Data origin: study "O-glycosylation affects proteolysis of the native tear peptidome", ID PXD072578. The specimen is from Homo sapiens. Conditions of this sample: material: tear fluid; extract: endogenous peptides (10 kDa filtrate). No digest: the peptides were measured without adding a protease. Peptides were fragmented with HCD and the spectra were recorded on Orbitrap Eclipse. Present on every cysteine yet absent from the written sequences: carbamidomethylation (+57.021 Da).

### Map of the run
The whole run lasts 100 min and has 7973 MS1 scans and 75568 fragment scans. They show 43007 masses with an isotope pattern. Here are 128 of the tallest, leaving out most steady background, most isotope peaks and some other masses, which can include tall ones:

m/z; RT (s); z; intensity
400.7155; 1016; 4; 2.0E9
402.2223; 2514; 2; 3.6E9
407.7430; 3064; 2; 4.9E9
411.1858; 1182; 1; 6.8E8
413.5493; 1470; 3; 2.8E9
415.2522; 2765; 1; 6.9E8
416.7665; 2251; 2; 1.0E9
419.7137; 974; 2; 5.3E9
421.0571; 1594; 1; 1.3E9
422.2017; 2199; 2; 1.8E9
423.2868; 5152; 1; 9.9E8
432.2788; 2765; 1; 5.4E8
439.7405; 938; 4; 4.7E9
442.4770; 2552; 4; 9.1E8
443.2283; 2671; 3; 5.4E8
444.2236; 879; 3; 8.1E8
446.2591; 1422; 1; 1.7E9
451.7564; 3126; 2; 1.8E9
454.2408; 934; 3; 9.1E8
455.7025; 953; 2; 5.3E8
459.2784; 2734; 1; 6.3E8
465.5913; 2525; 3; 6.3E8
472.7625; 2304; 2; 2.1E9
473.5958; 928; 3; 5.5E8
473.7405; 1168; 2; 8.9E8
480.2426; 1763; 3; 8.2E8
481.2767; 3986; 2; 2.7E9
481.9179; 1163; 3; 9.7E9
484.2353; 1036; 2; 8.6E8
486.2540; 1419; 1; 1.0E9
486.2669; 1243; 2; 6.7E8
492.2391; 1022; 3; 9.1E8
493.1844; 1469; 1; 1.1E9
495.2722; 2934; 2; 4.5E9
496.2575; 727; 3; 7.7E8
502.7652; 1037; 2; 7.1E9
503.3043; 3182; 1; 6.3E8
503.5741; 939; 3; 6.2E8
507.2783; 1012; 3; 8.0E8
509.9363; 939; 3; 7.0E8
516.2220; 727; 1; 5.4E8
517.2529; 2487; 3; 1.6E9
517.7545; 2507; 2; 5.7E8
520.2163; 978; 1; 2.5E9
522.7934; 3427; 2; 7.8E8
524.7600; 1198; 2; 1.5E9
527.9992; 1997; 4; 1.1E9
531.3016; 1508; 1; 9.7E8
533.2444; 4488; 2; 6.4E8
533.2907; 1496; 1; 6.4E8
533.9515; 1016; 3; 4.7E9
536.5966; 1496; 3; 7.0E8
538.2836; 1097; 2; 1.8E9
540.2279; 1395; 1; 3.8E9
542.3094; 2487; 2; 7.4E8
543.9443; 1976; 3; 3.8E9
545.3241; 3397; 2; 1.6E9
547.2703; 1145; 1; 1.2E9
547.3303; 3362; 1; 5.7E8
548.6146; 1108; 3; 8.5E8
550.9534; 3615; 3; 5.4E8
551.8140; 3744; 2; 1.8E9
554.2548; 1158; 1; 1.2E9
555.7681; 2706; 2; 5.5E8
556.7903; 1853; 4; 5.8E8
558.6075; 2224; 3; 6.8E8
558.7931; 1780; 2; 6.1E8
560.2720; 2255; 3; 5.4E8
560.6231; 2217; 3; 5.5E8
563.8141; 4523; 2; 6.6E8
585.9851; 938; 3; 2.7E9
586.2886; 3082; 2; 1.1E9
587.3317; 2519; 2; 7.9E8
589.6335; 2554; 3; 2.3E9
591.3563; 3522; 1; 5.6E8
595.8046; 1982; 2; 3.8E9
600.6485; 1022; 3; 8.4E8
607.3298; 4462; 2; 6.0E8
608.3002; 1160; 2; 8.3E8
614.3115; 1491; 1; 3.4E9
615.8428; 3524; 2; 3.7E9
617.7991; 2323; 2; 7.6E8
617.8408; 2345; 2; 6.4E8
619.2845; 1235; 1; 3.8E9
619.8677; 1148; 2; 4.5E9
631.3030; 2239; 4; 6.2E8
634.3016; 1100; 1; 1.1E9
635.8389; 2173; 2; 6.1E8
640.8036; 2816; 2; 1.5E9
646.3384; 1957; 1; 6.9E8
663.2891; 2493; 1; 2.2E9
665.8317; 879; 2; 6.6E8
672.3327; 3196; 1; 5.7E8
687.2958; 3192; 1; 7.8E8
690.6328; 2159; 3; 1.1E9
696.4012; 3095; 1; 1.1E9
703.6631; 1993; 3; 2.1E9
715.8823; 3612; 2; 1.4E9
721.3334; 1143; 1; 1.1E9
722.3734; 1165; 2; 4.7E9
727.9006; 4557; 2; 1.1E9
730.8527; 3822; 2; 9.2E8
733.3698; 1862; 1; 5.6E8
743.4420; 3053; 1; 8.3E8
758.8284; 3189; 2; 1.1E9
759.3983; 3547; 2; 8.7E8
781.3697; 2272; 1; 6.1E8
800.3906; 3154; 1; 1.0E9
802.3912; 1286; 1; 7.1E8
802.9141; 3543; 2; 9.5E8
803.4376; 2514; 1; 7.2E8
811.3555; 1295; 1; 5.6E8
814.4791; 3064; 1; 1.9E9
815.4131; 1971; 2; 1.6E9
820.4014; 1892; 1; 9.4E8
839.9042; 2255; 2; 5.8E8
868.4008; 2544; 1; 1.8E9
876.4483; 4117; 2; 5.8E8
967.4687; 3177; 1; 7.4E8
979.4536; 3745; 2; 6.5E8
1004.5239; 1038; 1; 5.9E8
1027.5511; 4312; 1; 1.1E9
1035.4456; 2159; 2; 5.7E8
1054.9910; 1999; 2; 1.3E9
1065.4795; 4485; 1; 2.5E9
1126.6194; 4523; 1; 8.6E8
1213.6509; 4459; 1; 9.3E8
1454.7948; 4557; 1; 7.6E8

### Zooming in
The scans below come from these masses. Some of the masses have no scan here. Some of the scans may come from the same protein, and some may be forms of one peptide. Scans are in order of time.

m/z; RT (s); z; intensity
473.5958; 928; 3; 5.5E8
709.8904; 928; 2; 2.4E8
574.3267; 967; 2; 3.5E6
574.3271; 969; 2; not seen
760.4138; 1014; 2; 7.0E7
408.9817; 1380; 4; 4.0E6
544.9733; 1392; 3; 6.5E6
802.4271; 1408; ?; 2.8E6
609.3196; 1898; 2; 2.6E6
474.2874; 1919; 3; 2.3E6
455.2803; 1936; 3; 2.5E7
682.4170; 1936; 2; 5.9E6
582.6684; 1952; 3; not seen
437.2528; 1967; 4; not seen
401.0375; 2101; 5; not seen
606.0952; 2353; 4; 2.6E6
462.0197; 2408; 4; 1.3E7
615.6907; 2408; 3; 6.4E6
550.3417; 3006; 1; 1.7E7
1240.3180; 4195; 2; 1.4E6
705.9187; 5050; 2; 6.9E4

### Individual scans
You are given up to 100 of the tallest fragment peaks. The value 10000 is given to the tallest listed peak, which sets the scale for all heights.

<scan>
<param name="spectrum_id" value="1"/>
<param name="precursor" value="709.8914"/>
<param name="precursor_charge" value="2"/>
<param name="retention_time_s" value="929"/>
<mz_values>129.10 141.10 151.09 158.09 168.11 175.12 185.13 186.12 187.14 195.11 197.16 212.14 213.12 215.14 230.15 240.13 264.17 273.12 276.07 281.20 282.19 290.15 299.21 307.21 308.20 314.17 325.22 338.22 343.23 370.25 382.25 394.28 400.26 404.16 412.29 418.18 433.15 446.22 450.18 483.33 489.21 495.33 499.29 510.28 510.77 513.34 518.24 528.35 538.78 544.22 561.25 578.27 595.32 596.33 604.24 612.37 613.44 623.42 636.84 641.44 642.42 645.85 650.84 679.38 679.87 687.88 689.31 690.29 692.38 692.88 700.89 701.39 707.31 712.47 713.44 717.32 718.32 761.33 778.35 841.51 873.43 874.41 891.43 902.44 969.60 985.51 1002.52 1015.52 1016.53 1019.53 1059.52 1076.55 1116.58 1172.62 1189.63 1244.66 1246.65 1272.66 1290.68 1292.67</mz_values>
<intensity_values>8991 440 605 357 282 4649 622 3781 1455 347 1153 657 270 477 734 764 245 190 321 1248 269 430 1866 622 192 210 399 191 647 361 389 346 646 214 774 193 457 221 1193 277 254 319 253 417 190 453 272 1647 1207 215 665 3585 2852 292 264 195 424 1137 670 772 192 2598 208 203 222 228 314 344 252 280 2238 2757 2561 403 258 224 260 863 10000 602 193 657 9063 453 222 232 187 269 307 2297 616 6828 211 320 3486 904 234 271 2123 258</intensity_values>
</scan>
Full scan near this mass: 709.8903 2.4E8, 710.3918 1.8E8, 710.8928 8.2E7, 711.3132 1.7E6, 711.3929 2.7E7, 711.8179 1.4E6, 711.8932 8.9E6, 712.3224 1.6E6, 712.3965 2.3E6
Annotation:
175.12 y1
290.15 y2
450.18 y3
578.27 y4
707.31 y5
778.35 y6
891.43 y7
446.22 y7 2+
1019.53 y8
1076.55 y9
538.78 y9 2+
1189.63 y10
595.32 y10 2+
1290.68 y11
645.85 y11 2+
230.15 b2
343.23 b3
400.26 b4
528.35 b5
641.44 b6
712.47 b7
841.51 b8
969.60 b9
1244.66 b11
158.09 y1-NH3
273.12 y2-NH3
433.15 y3-NH3
561.25 y4-NH3
689.31 y5-H2O
690.29 y5-NH3
761.33 y6-NH3
873.43 y7-H2O
874.41 y7-NH3
1002.52 y8-NH3
1059.52 y9-NH3
1172.62 y10-NH3
1272.66 y11-H2O
636.84 y11-H2O 2+
212.14 b2-H2O
213.12 b2-NH3
325.22 b3-H2O
382.25 b4-H2O
623.42 b6-H2O
613.44 a6
700.89 precursor-H2O 2+
701.39 precursor-NH3 2+
185.13 int. IA
186.12 int. GK
187.14 int. TL-CO
215.14 int. TL
276.07 int. CD
299.21 int. LGK
314.17 int. IAE
370.25 int. GKIA
412.29 int. LGKI
418.18 int. EKC
489.21 int. AEKC
What it could be:
  KTLGKIAEKCDR (0.99)
Source protein: Secretoglobin family 1D member 1 (SCGB1D1, O95968)

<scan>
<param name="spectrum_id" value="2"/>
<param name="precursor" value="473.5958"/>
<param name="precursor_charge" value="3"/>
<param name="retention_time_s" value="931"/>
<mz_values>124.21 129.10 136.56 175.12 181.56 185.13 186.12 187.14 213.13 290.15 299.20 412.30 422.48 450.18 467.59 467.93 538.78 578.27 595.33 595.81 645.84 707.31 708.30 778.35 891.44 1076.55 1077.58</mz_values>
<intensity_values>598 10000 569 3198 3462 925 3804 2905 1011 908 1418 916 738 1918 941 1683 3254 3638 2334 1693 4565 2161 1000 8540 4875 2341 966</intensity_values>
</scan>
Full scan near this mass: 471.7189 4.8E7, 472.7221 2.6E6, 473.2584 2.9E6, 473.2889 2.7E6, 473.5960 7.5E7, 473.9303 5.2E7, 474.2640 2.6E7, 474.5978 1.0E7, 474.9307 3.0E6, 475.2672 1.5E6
The same neutral mass as scan 1, in a different charge state and at about the same time. Shared peaks include scan 1's y4, y5, y6, y7, y9, y9 2+, y10 2+ and y11 2+.
Annotation:
175.12 y1
290.15 y2
450.18 y3
578.27 y4
707.31 y5
778.35 y6
891.44 y7
1076.55 y9
538.78 y9 2+
595.33 y10 2+
645.84 y11 2+
213.13 b2-NH3
467.59 precursor-H2O 3+
467.93 precursor-NH3 3+
185.13 int. IA
186.12 int. GK
What it could be:
  KTLGKIAEKCDR (0.99)
Source protein: Secretoglobin family 1D member 1 (SCGB1D1, O95968)

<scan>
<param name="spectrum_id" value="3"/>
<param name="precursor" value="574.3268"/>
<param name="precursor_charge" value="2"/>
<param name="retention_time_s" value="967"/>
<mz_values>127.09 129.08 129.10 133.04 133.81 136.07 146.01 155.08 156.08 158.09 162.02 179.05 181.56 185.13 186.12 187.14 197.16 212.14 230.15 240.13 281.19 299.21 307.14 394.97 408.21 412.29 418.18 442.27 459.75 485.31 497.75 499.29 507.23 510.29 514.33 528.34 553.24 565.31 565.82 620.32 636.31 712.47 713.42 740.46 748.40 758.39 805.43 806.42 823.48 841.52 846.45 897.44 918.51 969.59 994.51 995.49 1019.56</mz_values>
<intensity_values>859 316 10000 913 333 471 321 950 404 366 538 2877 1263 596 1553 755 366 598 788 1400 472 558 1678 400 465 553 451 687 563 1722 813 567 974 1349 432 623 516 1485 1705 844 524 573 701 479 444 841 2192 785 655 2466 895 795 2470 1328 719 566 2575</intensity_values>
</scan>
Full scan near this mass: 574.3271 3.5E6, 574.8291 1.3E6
Compared with scan 2, the neutral mass is about 271.13 Da lighter. Moved by the same mass: scan 2's y3 to 179.05 (y1 here), y4 to 307.14 (y2 here), y6 to 507.23 (y4 here), y7 to 620.32 (y5 here), y9 to 805.43 (y7 here).
Annotation:
179.05 y1
307.14 y2
507.23 y4
620.32 y5
748.40 y6
805.43 y7
918.51 y8
459.75 y8 2+
1019.56 y9
510.29 y9 2+
230.15 b2
712.47 b7
841.52 b8
969.59 b9
485.31 b9 2+
418.18 y3-H2O
212.14 b2-H2O
565.31 precursor-H2O 2+
565.82 precursor-NH3 2+
185.13 int. IA
186.12 int. GK
299.21 int. LGK
442.27 int. KIAE
133.04 C(cam) immonium
What it could be:
  KTLGKIAEKC (0.99)
Source protein: Secretoglobin family 1D member 1 (SCGB1D1, O95968)

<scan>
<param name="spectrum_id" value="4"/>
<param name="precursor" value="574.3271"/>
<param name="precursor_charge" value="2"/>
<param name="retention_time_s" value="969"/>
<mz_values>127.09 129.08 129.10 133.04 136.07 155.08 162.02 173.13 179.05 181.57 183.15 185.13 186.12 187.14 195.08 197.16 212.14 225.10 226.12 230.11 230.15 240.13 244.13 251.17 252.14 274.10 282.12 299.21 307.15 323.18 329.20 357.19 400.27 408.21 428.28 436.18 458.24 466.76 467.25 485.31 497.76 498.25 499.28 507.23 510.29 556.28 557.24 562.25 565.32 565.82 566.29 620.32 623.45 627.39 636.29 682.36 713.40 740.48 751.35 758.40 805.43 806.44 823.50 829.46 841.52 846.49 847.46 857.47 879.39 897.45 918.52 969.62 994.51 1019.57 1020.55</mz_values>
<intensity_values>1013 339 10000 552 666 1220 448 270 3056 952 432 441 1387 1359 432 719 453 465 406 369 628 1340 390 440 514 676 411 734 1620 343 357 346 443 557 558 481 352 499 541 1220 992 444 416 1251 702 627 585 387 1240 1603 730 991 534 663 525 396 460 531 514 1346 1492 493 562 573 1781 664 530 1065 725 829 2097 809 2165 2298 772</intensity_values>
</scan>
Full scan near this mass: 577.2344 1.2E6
The same precursor as scan 3 and at about the same time. Shared peaks include that scan's y1, y2, y4, y5, y7, y8, y9 and y9 2+.
Annotation:
179.05 y1
307.15 y2
436.18 y3
507.23 y4
620.32 y5
805.43 y7
918.52 y8
1019.57 y9
510.29 y9 2+
230.15 b2
841.52 b8
969.62 b9
485.31 b9 2+
212.14 b2-H2O
823.50 b8-H2O
565.82 precursor-NH3 2+
What it could be:
  KTLGKIAEKC (0.99)
Source protein: Secretoglobin family 1D member 1 (SCGB1D1, O95968)

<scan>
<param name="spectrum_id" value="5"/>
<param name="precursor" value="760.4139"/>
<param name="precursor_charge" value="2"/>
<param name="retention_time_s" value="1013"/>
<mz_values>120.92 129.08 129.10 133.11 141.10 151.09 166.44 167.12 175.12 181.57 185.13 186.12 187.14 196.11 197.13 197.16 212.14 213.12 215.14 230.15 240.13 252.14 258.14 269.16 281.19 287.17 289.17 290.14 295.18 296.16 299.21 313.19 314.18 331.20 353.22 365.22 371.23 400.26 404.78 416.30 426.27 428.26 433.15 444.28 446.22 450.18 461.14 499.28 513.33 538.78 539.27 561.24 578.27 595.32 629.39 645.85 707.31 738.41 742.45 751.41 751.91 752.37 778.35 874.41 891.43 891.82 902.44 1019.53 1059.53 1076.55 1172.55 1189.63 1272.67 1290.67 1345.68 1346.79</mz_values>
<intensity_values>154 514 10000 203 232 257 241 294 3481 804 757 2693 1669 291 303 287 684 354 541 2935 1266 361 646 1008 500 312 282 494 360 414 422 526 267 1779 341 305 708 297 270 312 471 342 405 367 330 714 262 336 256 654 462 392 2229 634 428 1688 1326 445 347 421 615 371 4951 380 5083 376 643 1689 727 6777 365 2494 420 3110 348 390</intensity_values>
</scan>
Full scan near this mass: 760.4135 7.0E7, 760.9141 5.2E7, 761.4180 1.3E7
Relative to scan 1, this peptide measures about 101.05 Da heavier. The peaks in common include scan 1's y7 2+, y8, y9, y9 2+, y10, y10 2+, y11 and y11 2+. Shifted by that mass: scan 1's b2 to 331.20 (b3 here), b3 to 444.28 (b4 here), b5 to 629.39 (b6 here).
Annotation:
175.12 y1
290.14 y2
450.18 y3
578.27 y4
707.31 y5
778.35 y6
891.43 y7
446.22 y7 2+
1019.53 y8
1076.55 y9
538.78 y9 2+
1189.63 y10
595.32 y10 2+
1290.67 y11
645.85 y11 2+
230.15 b2
331.20 b3
444.28 b4
629.39 b6
433.15 y3-NH3
561.24 y4-NH3
874.41 y7-NH3
1059.53 y9-NH3
1272.67 y11-H2O
212.14 b2-H2O
213.12 b2-NH3
313.19 b3-H2O
426.27 b4-H2O
751.41 precursor-H2O 2+
751.91 precursor-NH3 2+
185.13 int. IA
186.12 int. GK
187.14 int. TL-CO
197.13 int. TL-H2O
215.14 int. TL
240.13 int. EK-H2O
258.14 int. EK
299.21 int. LGK
400.26 int. KTLG
What it could be:
  TKTLGKIAEKCDR (0.99)
Source protein: Secretoglobin family 1D member 1 (SCGB1D1, O95968)

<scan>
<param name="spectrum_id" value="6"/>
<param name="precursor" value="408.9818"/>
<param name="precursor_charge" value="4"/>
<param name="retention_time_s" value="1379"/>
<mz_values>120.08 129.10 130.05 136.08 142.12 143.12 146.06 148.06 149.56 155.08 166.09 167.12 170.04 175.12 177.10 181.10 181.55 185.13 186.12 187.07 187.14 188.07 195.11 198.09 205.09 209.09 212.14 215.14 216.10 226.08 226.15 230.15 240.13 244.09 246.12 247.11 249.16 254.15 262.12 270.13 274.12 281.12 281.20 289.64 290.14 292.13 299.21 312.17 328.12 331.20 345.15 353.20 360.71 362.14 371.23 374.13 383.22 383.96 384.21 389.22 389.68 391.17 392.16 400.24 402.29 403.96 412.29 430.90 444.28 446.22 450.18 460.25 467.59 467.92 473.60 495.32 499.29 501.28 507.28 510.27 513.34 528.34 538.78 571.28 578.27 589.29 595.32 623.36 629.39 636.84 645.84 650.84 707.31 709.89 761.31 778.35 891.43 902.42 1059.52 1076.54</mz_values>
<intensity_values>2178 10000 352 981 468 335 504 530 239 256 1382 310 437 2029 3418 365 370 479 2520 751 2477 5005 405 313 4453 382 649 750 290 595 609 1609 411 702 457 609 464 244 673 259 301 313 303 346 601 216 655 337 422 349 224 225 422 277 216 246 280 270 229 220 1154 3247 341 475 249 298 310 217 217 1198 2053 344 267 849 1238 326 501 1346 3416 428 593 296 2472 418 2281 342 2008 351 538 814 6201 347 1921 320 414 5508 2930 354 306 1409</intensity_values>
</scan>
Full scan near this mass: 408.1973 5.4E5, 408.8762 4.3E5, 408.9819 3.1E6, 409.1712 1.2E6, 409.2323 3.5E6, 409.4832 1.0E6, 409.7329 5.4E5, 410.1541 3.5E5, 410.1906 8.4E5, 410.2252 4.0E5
Against scan 5, this peptide measures about 113.08 Da heavier. Recurring here: that scan's y5, y6, y7, y7 2+, y9, y9 2+, y10 2+ and y11 2+. Moved by the same mass: that scan's b3 to 444.28 (b4 here).
Annotation:
175.12 y1
290.14 y2
450.18 y3
578.27 y4
289.64 y4 2+
707.31 y5
778.35 y6
389.68 y6 2+
891.43 y7
446.22 y7 2+
510.27 y8 2+
1076.54 y9
538.78 y9 2+
595.32 y10 2+
645.84 y11 2+
430.90 y11 3+
709.89 y12 2+
473.60 y12 3+
507.28 y13 3+
215.14 b2
444.28 b4
345.15 y5-H2O 2+
761.31 y6-NH3
1059.52 y9-NH3
636.84 y11-H2O 2+
187.14 a2
185.13 int. IA
186.12 int. GK
212.14 int. TK-H2O
230.15 int. TK
299.21 int. LGK
331.20 int. TKT
What it could be:
  ITKTLGKIAEKCDR (0.99)
Source protein: Secretoglobin family 1D member 1 (SCGB1D1, O95968)

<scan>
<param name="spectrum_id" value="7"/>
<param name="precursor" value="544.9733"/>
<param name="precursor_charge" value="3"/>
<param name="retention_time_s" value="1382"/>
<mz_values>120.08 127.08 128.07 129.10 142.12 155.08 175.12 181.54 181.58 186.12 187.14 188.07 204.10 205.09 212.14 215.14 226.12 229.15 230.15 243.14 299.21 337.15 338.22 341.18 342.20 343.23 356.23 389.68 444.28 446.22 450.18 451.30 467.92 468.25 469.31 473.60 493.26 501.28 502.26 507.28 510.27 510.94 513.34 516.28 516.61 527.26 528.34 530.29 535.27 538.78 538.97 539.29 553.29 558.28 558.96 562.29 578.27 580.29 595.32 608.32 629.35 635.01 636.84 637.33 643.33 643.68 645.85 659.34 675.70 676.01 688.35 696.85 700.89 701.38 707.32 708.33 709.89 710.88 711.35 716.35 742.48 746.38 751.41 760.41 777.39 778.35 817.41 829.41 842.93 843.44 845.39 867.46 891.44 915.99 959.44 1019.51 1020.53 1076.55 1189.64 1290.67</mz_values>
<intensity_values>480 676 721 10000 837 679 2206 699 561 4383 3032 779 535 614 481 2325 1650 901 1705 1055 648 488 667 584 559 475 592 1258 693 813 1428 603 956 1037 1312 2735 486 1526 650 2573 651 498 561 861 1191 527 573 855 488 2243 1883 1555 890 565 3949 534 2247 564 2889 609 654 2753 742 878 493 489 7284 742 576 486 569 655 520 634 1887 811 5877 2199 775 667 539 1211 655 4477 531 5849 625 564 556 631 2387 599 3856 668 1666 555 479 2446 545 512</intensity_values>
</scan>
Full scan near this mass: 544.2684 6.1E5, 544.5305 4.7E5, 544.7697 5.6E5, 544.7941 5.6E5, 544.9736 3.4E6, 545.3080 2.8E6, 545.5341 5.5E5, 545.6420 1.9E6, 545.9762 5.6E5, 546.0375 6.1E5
Same neutral mass as scan 6, in a different charge state and at about the same time. Shared peaks include scan 6's y8 2+, y9, y9 2+, y10 2+, y11 2+, y12 2+, y12 3+ and y13 3+.
Annotation:
175.12 y1
450.18 y3
578.27 y4
707.32 y5
778.35 y6
389.68 y6 2+
891.44 y7
446.22 y7 2+
510.27 y8 2+
1076.55 y9
538.78 y9 2+
1189.64 y10
595.32 y10 2+
1290.67 y11
645.85 y11 2+
709.89 y12 2+
473.60 y12 3+
760.41 y13 2+
507.28 y13 3+
215.14 b2
343.23 b3
444.28 b4
742.48 b7
636.84 y11-H2O 2+
637.33 y11-NH3 2+
700.89 y12-H2O 2+
701.38 y12-NH3 2+
751.41 y13-H2O 2+
187.14 a2
538.97 precursor-H2O 3+
539.29 precursor-NH3 3+
186.12 int. GK
212.14 int. TK-H2O
230.15 int. TK
299.21 int. LGK
What it could be:
  ITKTLGKIAEKCDR (0.99)
Source protein: Secretoglobin family 1D member 1 (SCGB1D1, O95968)

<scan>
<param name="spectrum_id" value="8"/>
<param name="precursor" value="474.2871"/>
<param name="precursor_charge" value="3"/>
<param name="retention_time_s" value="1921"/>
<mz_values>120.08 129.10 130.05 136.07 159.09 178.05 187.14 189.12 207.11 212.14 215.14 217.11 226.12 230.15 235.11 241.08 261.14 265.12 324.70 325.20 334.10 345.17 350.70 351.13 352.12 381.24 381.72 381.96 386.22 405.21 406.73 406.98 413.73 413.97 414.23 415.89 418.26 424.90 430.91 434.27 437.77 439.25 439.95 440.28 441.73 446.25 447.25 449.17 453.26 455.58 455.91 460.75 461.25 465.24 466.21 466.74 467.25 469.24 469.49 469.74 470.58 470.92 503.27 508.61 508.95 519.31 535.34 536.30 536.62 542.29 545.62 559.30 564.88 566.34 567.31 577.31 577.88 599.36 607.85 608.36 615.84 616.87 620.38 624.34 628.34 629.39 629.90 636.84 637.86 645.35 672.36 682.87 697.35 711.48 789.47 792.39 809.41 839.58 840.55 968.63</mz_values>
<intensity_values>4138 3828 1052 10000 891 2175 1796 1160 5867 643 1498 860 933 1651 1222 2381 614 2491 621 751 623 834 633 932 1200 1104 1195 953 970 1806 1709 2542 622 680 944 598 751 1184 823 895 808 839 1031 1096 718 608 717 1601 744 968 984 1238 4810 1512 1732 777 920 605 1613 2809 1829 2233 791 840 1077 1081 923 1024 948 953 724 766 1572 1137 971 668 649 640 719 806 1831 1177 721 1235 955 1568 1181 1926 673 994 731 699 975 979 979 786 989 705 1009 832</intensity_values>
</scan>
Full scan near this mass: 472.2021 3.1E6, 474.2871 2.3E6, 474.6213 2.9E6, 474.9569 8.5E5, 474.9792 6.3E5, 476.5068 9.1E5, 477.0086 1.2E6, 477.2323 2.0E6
Annotation:
189.12 y2
418.26 y4
519.31 y5
564.88 y10 2+
629.39 y11 2+
577.31 b4
789.47 b6
566.34 b9 2+
616.87 b10 2+
620.38 y11-H2O 2+
559.30 b4-H2O
608.36 b10-NH3 2+
265.12 a2
136.07 Y immonium
What it could be:
  YEKRVLITKTLG (0.99)
Source protein: Secretoglobin family 1D member 1 (SCGB1D1, O95968)

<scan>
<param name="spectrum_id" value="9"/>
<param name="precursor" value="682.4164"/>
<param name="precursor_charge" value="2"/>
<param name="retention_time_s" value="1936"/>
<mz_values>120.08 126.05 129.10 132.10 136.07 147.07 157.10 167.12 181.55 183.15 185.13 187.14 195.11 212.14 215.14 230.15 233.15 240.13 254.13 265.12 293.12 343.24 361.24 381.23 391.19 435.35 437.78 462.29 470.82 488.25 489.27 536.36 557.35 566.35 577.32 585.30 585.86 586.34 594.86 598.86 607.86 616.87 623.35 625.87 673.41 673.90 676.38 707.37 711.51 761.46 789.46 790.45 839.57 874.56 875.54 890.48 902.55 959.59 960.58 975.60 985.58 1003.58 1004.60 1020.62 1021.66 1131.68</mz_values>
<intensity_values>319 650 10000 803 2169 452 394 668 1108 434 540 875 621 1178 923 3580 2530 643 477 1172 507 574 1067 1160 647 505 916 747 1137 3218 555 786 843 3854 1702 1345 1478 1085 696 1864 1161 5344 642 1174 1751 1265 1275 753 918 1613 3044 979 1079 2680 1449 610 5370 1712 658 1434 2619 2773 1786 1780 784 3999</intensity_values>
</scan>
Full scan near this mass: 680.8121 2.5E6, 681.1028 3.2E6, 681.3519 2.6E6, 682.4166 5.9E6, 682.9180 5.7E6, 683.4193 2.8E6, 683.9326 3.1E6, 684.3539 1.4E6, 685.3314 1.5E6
Relative to scan 8, the neutral mass is about 57.02 Da lighter. Recurring here: scan 8's b4, b6, b9 2+ and b10 2+. Moved by the same mass, divided by the ion's charge: scan 8's y2 to 132.10 (y1 here), y4 to 361.24 (y3 here), y5 to 462.29 (y4 here), y10 2+ to 536.36 (y9 2+ here).
Annotation:
132.10 y1
233.15 y2
361.24 y3
462.29 y4
536.36 y9 2+
293.12 b2
577.32 b4
676.38 b5
789.46 b6
902.55 b7
1003.58 b8
1131.68 b9
566.35 b9 2+
616.87 b10 2+
215.14 y2-H2O
343.24 y3-H2O
985.58 b8-H2O
557.35 b9-H2O 2+
607.86 b10-H2O 2+
265.12 a2
761.46 a6
975.60 a8
673.41 precursor-H2O 2+
673.90 precursor-NH3 2+
212.14 int. TK-H2O
230.15 int. TK
136.07 Y immonium
What it could be:
  YEKRVLITKTL (0.99)
Source protein: Secretoglobin family 1D member 1 (SCGB1D1, O95968)

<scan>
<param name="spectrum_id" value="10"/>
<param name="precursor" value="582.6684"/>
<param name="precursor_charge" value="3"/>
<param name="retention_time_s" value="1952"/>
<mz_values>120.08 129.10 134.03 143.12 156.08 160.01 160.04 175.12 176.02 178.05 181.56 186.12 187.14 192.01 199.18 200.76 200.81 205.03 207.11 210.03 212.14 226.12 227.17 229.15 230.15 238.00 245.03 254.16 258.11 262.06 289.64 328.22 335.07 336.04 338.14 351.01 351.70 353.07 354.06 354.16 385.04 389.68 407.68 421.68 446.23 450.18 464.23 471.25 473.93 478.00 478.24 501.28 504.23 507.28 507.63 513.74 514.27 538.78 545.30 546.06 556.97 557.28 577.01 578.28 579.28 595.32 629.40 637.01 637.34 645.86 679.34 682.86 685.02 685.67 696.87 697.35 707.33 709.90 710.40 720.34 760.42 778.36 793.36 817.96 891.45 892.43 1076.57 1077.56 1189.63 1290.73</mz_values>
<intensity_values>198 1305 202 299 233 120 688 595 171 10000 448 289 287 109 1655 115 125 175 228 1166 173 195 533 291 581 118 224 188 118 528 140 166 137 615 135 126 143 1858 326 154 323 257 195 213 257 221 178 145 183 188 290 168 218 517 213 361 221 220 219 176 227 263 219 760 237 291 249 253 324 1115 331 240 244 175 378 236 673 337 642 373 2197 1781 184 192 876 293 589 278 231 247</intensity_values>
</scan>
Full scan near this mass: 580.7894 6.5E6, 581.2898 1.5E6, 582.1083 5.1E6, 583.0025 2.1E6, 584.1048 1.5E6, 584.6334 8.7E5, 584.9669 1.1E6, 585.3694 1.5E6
Compared with scan 6, this peptide measures about 113.09 Da heavier. Recurring here: scan 6's y6 2+, y7, y7 2+, y9 2+, y10 2+, y11 2+, y12 2+ and y13 3+. Shifted by that mass: that scan's b2 to 328.22 (b3 here), y9 to 1189.63 (y10 here).
Annotation:
175.12 y1
450.18 y3
578.28 y4
289.64 y4 2+
707.33 y5
354.16 y5 2+
778.36 y6
389.68 y6 2+
891.45 y7
446.23 y7 2+
1076.57 y9
538.78 y9 2+
1189.63 y10
595.32 y10 2+
645.86 y11 2+
709.90 y12 2+
760.42 y13 2+
507.28 y13 3+
227.17 b2
328.22 b3
637.34 y11-NH3 2+
199.18 a2
577.01 precursor-NH3 3+
What it could be:
  LITKTLGKIAEKCDR (0.99)
Source protein: Secretoglobin family 1D member 1 (SCGB1D1, O95968)

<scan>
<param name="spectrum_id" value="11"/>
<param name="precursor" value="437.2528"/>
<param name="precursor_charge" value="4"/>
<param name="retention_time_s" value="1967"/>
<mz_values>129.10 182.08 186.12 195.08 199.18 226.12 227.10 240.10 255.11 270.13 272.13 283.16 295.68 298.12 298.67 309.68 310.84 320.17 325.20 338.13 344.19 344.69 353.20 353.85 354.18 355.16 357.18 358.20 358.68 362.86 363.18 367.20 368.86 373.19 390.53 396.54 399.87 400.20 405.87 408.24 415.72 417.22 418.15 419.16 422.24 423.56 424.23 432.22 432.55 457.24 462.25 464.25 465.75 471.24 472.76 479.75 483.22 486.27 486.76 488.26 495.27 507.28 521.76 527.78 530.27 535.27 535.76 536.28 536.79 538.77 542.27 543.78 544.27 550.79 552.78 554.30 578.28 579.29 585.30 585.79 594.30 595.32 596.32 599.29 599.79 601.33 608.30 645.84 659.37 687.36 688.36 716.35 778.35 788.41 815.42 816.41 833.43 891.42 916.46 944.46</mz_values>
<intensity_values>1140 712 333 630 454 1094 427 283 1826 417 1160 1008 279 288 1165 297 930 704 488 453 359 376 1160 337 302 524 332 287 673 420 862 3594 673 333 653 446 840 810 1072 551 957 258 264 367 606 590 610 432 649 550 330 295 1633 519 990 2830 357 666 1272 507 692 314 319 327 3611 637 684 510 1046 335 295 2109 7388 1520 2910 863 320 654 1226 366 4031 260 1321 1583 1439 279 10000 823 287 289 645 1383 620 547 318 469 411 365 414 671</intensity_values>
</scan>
The same neutral mass as scan 10, in a different charge state and at about the same time. The peaks in common include that scan's y4, y6, y9 2+, y10 2+, y11 2+ and y13 3+.
Annotation:
578.28 y4
778.35 y6
891.42 y7
538.77 y9 2+
595.32 y10 2+
645.84 y11 2+
507.28 y13 3+
272.13 y2-H2O
530.27 y9-NH3 2+
199.18 a2
What it could be:
  LITKTLGKIAEKCDR (0.90)
Source protein: Secretoglobin family 1D member 1 (SCGB1D1, O95968)

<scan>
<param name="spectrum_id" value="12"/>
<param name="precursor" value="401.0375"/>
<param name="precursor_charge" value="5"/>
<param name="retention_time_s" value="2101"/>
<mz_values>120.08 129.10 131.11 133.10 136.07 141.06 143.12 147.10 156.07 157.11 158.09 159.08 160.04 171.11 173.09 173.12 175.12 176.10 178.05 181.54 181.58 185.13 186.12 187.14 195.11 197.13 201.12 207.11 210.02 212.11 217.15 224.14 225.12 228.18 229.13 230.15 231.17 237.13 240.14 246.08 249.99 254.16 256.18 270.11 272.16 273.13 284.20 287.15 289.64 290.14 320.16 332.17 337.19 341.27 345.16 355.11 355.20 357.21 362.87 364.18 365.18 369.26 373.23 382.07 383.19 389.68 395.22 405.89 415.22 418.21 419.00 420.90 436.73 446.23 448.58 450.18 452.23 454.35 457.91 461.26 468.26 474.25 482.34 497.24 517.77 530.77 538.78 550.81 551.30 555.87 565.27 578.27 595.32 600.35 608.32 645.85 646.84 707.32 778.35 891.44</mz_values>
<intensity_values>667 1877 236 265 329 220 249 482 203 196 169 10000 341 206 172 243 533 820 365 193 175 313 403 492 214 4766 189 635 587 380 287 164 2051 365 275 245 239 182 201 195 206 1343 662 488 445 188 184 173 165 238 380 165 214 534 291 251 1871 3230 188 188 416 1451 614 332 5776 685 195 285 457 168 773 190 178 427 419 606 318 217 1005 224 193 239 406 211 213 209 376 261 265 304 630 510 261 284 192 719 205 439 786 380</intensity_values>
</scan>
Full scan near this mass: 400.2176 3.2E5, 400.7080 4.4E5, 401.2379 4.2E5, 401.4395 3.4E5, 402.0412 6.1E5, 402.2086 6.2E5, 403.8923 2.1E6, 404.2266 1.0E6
Compared with scan 10, the neutral mass is about 255.17 Da heavier. Recurring here: scan 10's y5, y6, y6 2+, y7, y7 2+, y9 2+, y10 2+ and y11 2+. Shifted by that mass: that scan's b2 to 482.34 (b4 here).
Annotation:
175.12 y1
290.14 y2
450.18 y3
578.27 y4
289.64 y4 2+
707.32 y5
778.35 y6
389.68 y6 2+
891.44 y7
446.23 y7 2+
538.78 y9 2+
595.32 y10 2+
645.85 y11 2+
256.18 b2
369.26 b3
482.34 b4
555.87 b10 2+
157.11 y1-H2O
158.09 y1-NH3
345.16 y5-H2O 2+
120.08 b2-NH3 2+
228.18 a2
341.27 a3
What it could be:
  RVLITKTLGKIAEKCDR (0.99)
Source protein: Secretoglobin family 1D member 1 (SCGB1D1, O95968)

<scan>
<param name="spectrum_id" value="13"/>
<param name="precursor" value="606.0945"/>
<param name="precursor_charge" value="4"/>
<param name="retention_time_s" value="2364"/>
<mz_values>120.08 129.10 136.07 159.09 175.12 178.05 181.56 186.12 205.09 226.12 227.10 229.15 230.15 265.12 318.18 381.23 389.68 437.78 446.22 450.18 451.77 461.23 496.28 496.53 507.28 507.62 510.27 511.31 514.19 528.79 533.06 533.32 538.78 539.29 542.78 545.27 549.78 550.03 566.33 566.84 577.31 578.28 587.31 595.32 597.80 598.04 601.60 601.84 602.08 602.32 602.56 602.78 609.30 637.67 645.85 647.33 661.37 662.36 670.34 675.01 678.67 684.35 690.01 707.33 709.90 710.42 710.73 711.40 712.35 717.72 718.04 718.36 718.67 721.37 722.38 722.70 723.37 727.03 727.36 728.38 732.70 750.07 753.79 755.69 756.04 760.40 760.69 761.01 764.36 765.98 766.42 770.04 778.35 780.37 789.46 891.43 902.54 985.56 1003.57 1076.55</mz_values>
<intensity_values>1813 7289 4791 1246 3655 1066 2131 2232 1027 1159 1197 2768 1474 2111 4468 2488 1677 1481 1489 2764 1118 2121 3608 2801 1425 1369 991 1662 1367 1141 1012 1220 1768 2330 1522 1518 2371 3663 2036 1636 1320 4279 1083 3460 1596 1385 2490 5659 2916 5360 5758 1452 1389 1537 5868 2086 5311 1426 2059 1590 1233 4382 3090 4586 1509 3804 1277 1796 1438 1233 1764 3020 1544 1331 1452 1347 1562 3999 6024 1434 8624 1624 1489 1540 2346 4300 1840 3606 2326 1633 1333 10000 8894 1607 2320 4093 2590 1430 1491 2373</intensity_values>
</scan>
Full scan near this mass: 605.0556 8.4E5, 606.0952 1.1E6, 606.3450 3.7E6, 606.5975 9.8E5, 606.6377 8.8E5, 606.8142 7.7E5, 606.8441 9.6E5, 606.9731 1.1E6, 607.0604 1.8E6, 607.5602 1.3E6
Relative to scan 12, the neutral mass is about 420.20 Da heavier. Recurring here: that scan's y4, y6, y6 2+, y7, y7 2+, y9 2+, y10 2+ and y11 2+. Shifted by that mass, divided by the ion's charge: that scan's b3 to 789.46 (b6 here), b4 to 902.54 (b7 here), b10 2+ to 765.98 (b13 2+ here).
Annotation:
175.12 y1
450.18 y3
578.28 y4
778.35 y6
389.68 y6 2+
891.43 y7
446.22 y7 2+
510.27 y8 2+
1076.55 y9
538.78 y9 2+
595.32 y10 2+
645.85 y11 2+
709.90 y12 2+
760.40 y13 2+
507.28 y13 3+
710.42 y18 3+
577.31 b4
789.46 b6
902.54 b7
451.77 b7 2+
1003.57 b8
765.98 b13 2+
265.12 a2
601.60 precursor-H2O 4+
601.84 precursor-NH3 4+
136.07 Y immonium
What it could be:
  YEKRVLITKTLGKIAEKCDR (0.99)
Source protein: Secretoglobin family 1D member 1 (SCGB1D1, O95968)

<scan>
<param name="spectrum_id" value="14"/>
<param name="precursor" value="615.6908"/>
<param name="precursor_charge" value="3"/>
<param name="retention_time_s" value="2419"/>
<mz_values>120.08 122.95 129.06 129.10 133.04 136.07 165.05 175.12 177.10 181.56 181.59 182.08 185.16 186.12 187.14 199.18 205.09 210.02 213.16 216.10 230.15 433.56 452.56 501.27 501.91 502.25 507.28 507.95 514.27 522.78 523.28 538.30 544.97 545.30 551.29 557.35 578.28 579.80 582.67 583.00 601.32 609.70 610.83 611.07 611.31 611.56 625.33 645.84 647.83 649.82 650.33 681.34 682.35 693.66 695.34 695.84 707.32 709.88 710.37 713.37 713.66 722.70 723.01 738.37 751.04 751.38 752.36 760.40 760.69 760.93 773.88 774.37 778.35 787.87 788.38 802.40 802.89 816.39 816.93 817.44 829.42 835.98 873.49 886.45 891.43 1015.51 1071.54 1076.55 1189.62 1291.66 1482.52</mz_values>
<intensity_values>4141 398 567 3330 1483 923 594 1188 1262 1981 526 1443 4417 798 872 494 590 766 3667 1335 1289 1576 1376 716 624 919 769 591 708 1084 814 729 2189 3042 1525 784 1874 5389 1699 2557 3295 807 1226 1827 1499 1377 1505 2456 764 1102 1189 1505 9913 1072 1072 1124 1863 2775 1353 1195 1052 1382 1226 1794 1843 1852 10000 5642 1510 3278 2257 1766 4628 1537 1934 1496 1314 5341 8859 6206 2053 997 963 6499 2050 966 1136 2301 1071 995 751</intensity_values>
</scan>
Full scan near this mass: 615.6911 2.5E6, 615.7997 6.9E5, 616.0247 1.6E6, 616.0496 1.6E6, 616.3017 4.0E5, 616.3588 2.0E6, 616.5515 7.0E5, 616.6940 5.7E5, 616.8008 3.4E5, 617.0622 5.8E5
Relative to scan 10, this peptide measures about 99.07 Da heavier. Shared peaks include scan 10's y5, y6, y7, y9, y10, y11 2+, y12 2+ and y13 3+.
Annotation:
175.12 y1
578.28 y4
707.32 y5
778.35 y6
891.43 y7
1076.55 y9
1189.62 y10
645.84 y11 2+
709.88 y12 2+
507.28 y13 3+
544.97 y14 3+
873.49 y15 2+
213.16 b2
835.98 b15 2+
501.27 y8-H2O 2+
185.16 a2
609.70 precursor-H2O 3+
133.04 C(cam) immonium
545.30 y14 3+ 13C
What it could be:
  VLITKTLGKIAEKCDR (0.99)
Source protein: Secretoglobin family 1D member 1 (SCGB1D1, O95968)

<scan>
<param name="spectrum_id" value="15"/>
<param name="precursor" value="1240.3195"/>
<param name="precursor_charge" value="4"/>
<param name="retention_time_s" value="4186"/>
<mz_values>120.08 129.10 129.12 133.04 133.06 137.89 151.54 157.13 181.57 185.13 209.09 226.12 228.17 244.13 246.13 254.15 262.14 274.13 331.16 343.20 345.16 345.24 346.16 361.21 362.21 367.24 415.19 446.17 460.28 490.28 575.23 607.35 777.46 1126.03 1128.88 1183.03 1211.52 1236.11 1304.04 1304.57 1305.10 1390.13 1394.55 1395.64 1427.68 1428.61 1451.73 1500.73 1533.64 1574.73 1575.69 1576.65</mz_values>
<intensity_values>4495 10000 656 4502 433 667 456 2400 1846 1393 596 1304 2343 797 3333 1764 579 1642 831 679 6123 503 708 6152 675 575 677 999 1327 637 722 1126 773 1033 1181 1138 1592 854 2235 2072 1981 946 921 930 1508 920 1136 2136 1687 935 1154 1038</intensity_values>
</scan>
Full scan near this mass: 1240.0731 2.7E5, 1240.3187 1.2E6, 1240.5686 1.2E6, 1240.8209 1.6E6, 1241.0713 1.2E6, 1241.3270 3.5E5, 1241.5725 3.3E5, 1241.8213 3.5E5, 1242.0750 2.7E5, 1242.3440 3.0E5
Annotation: -
What it could be: unassigned

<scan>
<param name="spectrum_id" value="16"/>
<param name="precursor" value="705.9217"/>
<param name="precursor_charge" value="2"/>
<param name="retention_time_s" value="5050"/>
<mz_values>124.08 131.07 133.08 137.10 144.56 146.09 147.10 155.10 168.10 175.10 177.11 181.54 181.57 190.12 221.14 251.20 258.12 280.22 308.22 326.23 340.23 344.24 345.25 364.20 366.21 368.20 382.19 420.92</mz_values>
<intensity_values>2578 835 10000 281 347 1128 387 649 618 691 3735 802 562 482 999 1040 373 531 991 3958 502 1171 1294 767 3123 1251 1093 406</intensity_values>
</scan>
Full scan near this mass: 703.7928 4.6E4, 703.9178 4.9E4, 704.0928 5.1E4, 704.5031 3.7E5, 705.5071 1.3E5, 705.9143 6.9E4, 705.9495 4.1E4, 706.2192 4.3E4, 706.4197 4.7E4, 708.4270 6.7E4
Annotation: -
What it could be: no confident match

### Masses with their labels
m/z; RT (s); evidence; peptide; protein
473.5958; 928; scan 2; KTLGKIAEKCDR; SCGB1D1
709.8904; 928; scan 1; KTLGKIAEKCDR; SCGB1D1
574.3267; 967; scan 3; KTLGKIAEKC; SCGB1D1
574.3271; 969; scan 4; KTLGKIAEKC; SCGB1D1
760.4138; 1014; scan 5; TKTLGKIAEKCDR; SCGB1D1
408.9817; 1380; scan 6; ITKTLGKIAEKCDR; SCGB1D1
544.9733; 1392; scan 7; ITKTLGKIAEKCDR; SCGB1D1
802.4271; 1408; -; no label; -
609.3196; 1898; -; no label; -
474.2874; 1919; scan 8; YEKRVLITKTLG; SCGB1D1
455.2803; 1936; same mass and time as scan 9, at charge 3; YEKRVLITKTL; SCGB1D1
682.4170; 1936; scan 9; YEKRVLITKTL; SCGB1D1
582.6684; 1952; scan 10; LITKTLGKIAEKCDR; SCGB1D1
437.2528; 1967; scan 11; LITKTLGKIAEKCDR; SCGB1D1
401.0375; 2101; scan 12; RVLITKTLGKIAEKCDR; SCGB1D1
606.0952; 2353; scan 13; YEKRVLITKTLGKIAEKCDR; SCGB1D1
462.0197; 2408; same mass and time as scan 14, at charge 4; VLITKTLGKIAEKCDR; SCGB1D1
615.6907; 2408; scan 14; VLITKTLGKIAEKCDR; SCGB1D1
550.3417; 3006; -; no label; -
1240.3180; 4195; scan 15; no label; -
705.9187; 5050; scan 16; no label; -

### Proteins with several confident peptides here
- Scans 1, 2, 3, 4, 5, 6, 7, 8, 9, 10, 11, 12, 13 and 14: 10 peptides of Secretoglobin family 1D member 1 (SCGB1D1, O95968). These scans cover residues 71-90 of its 90 residues.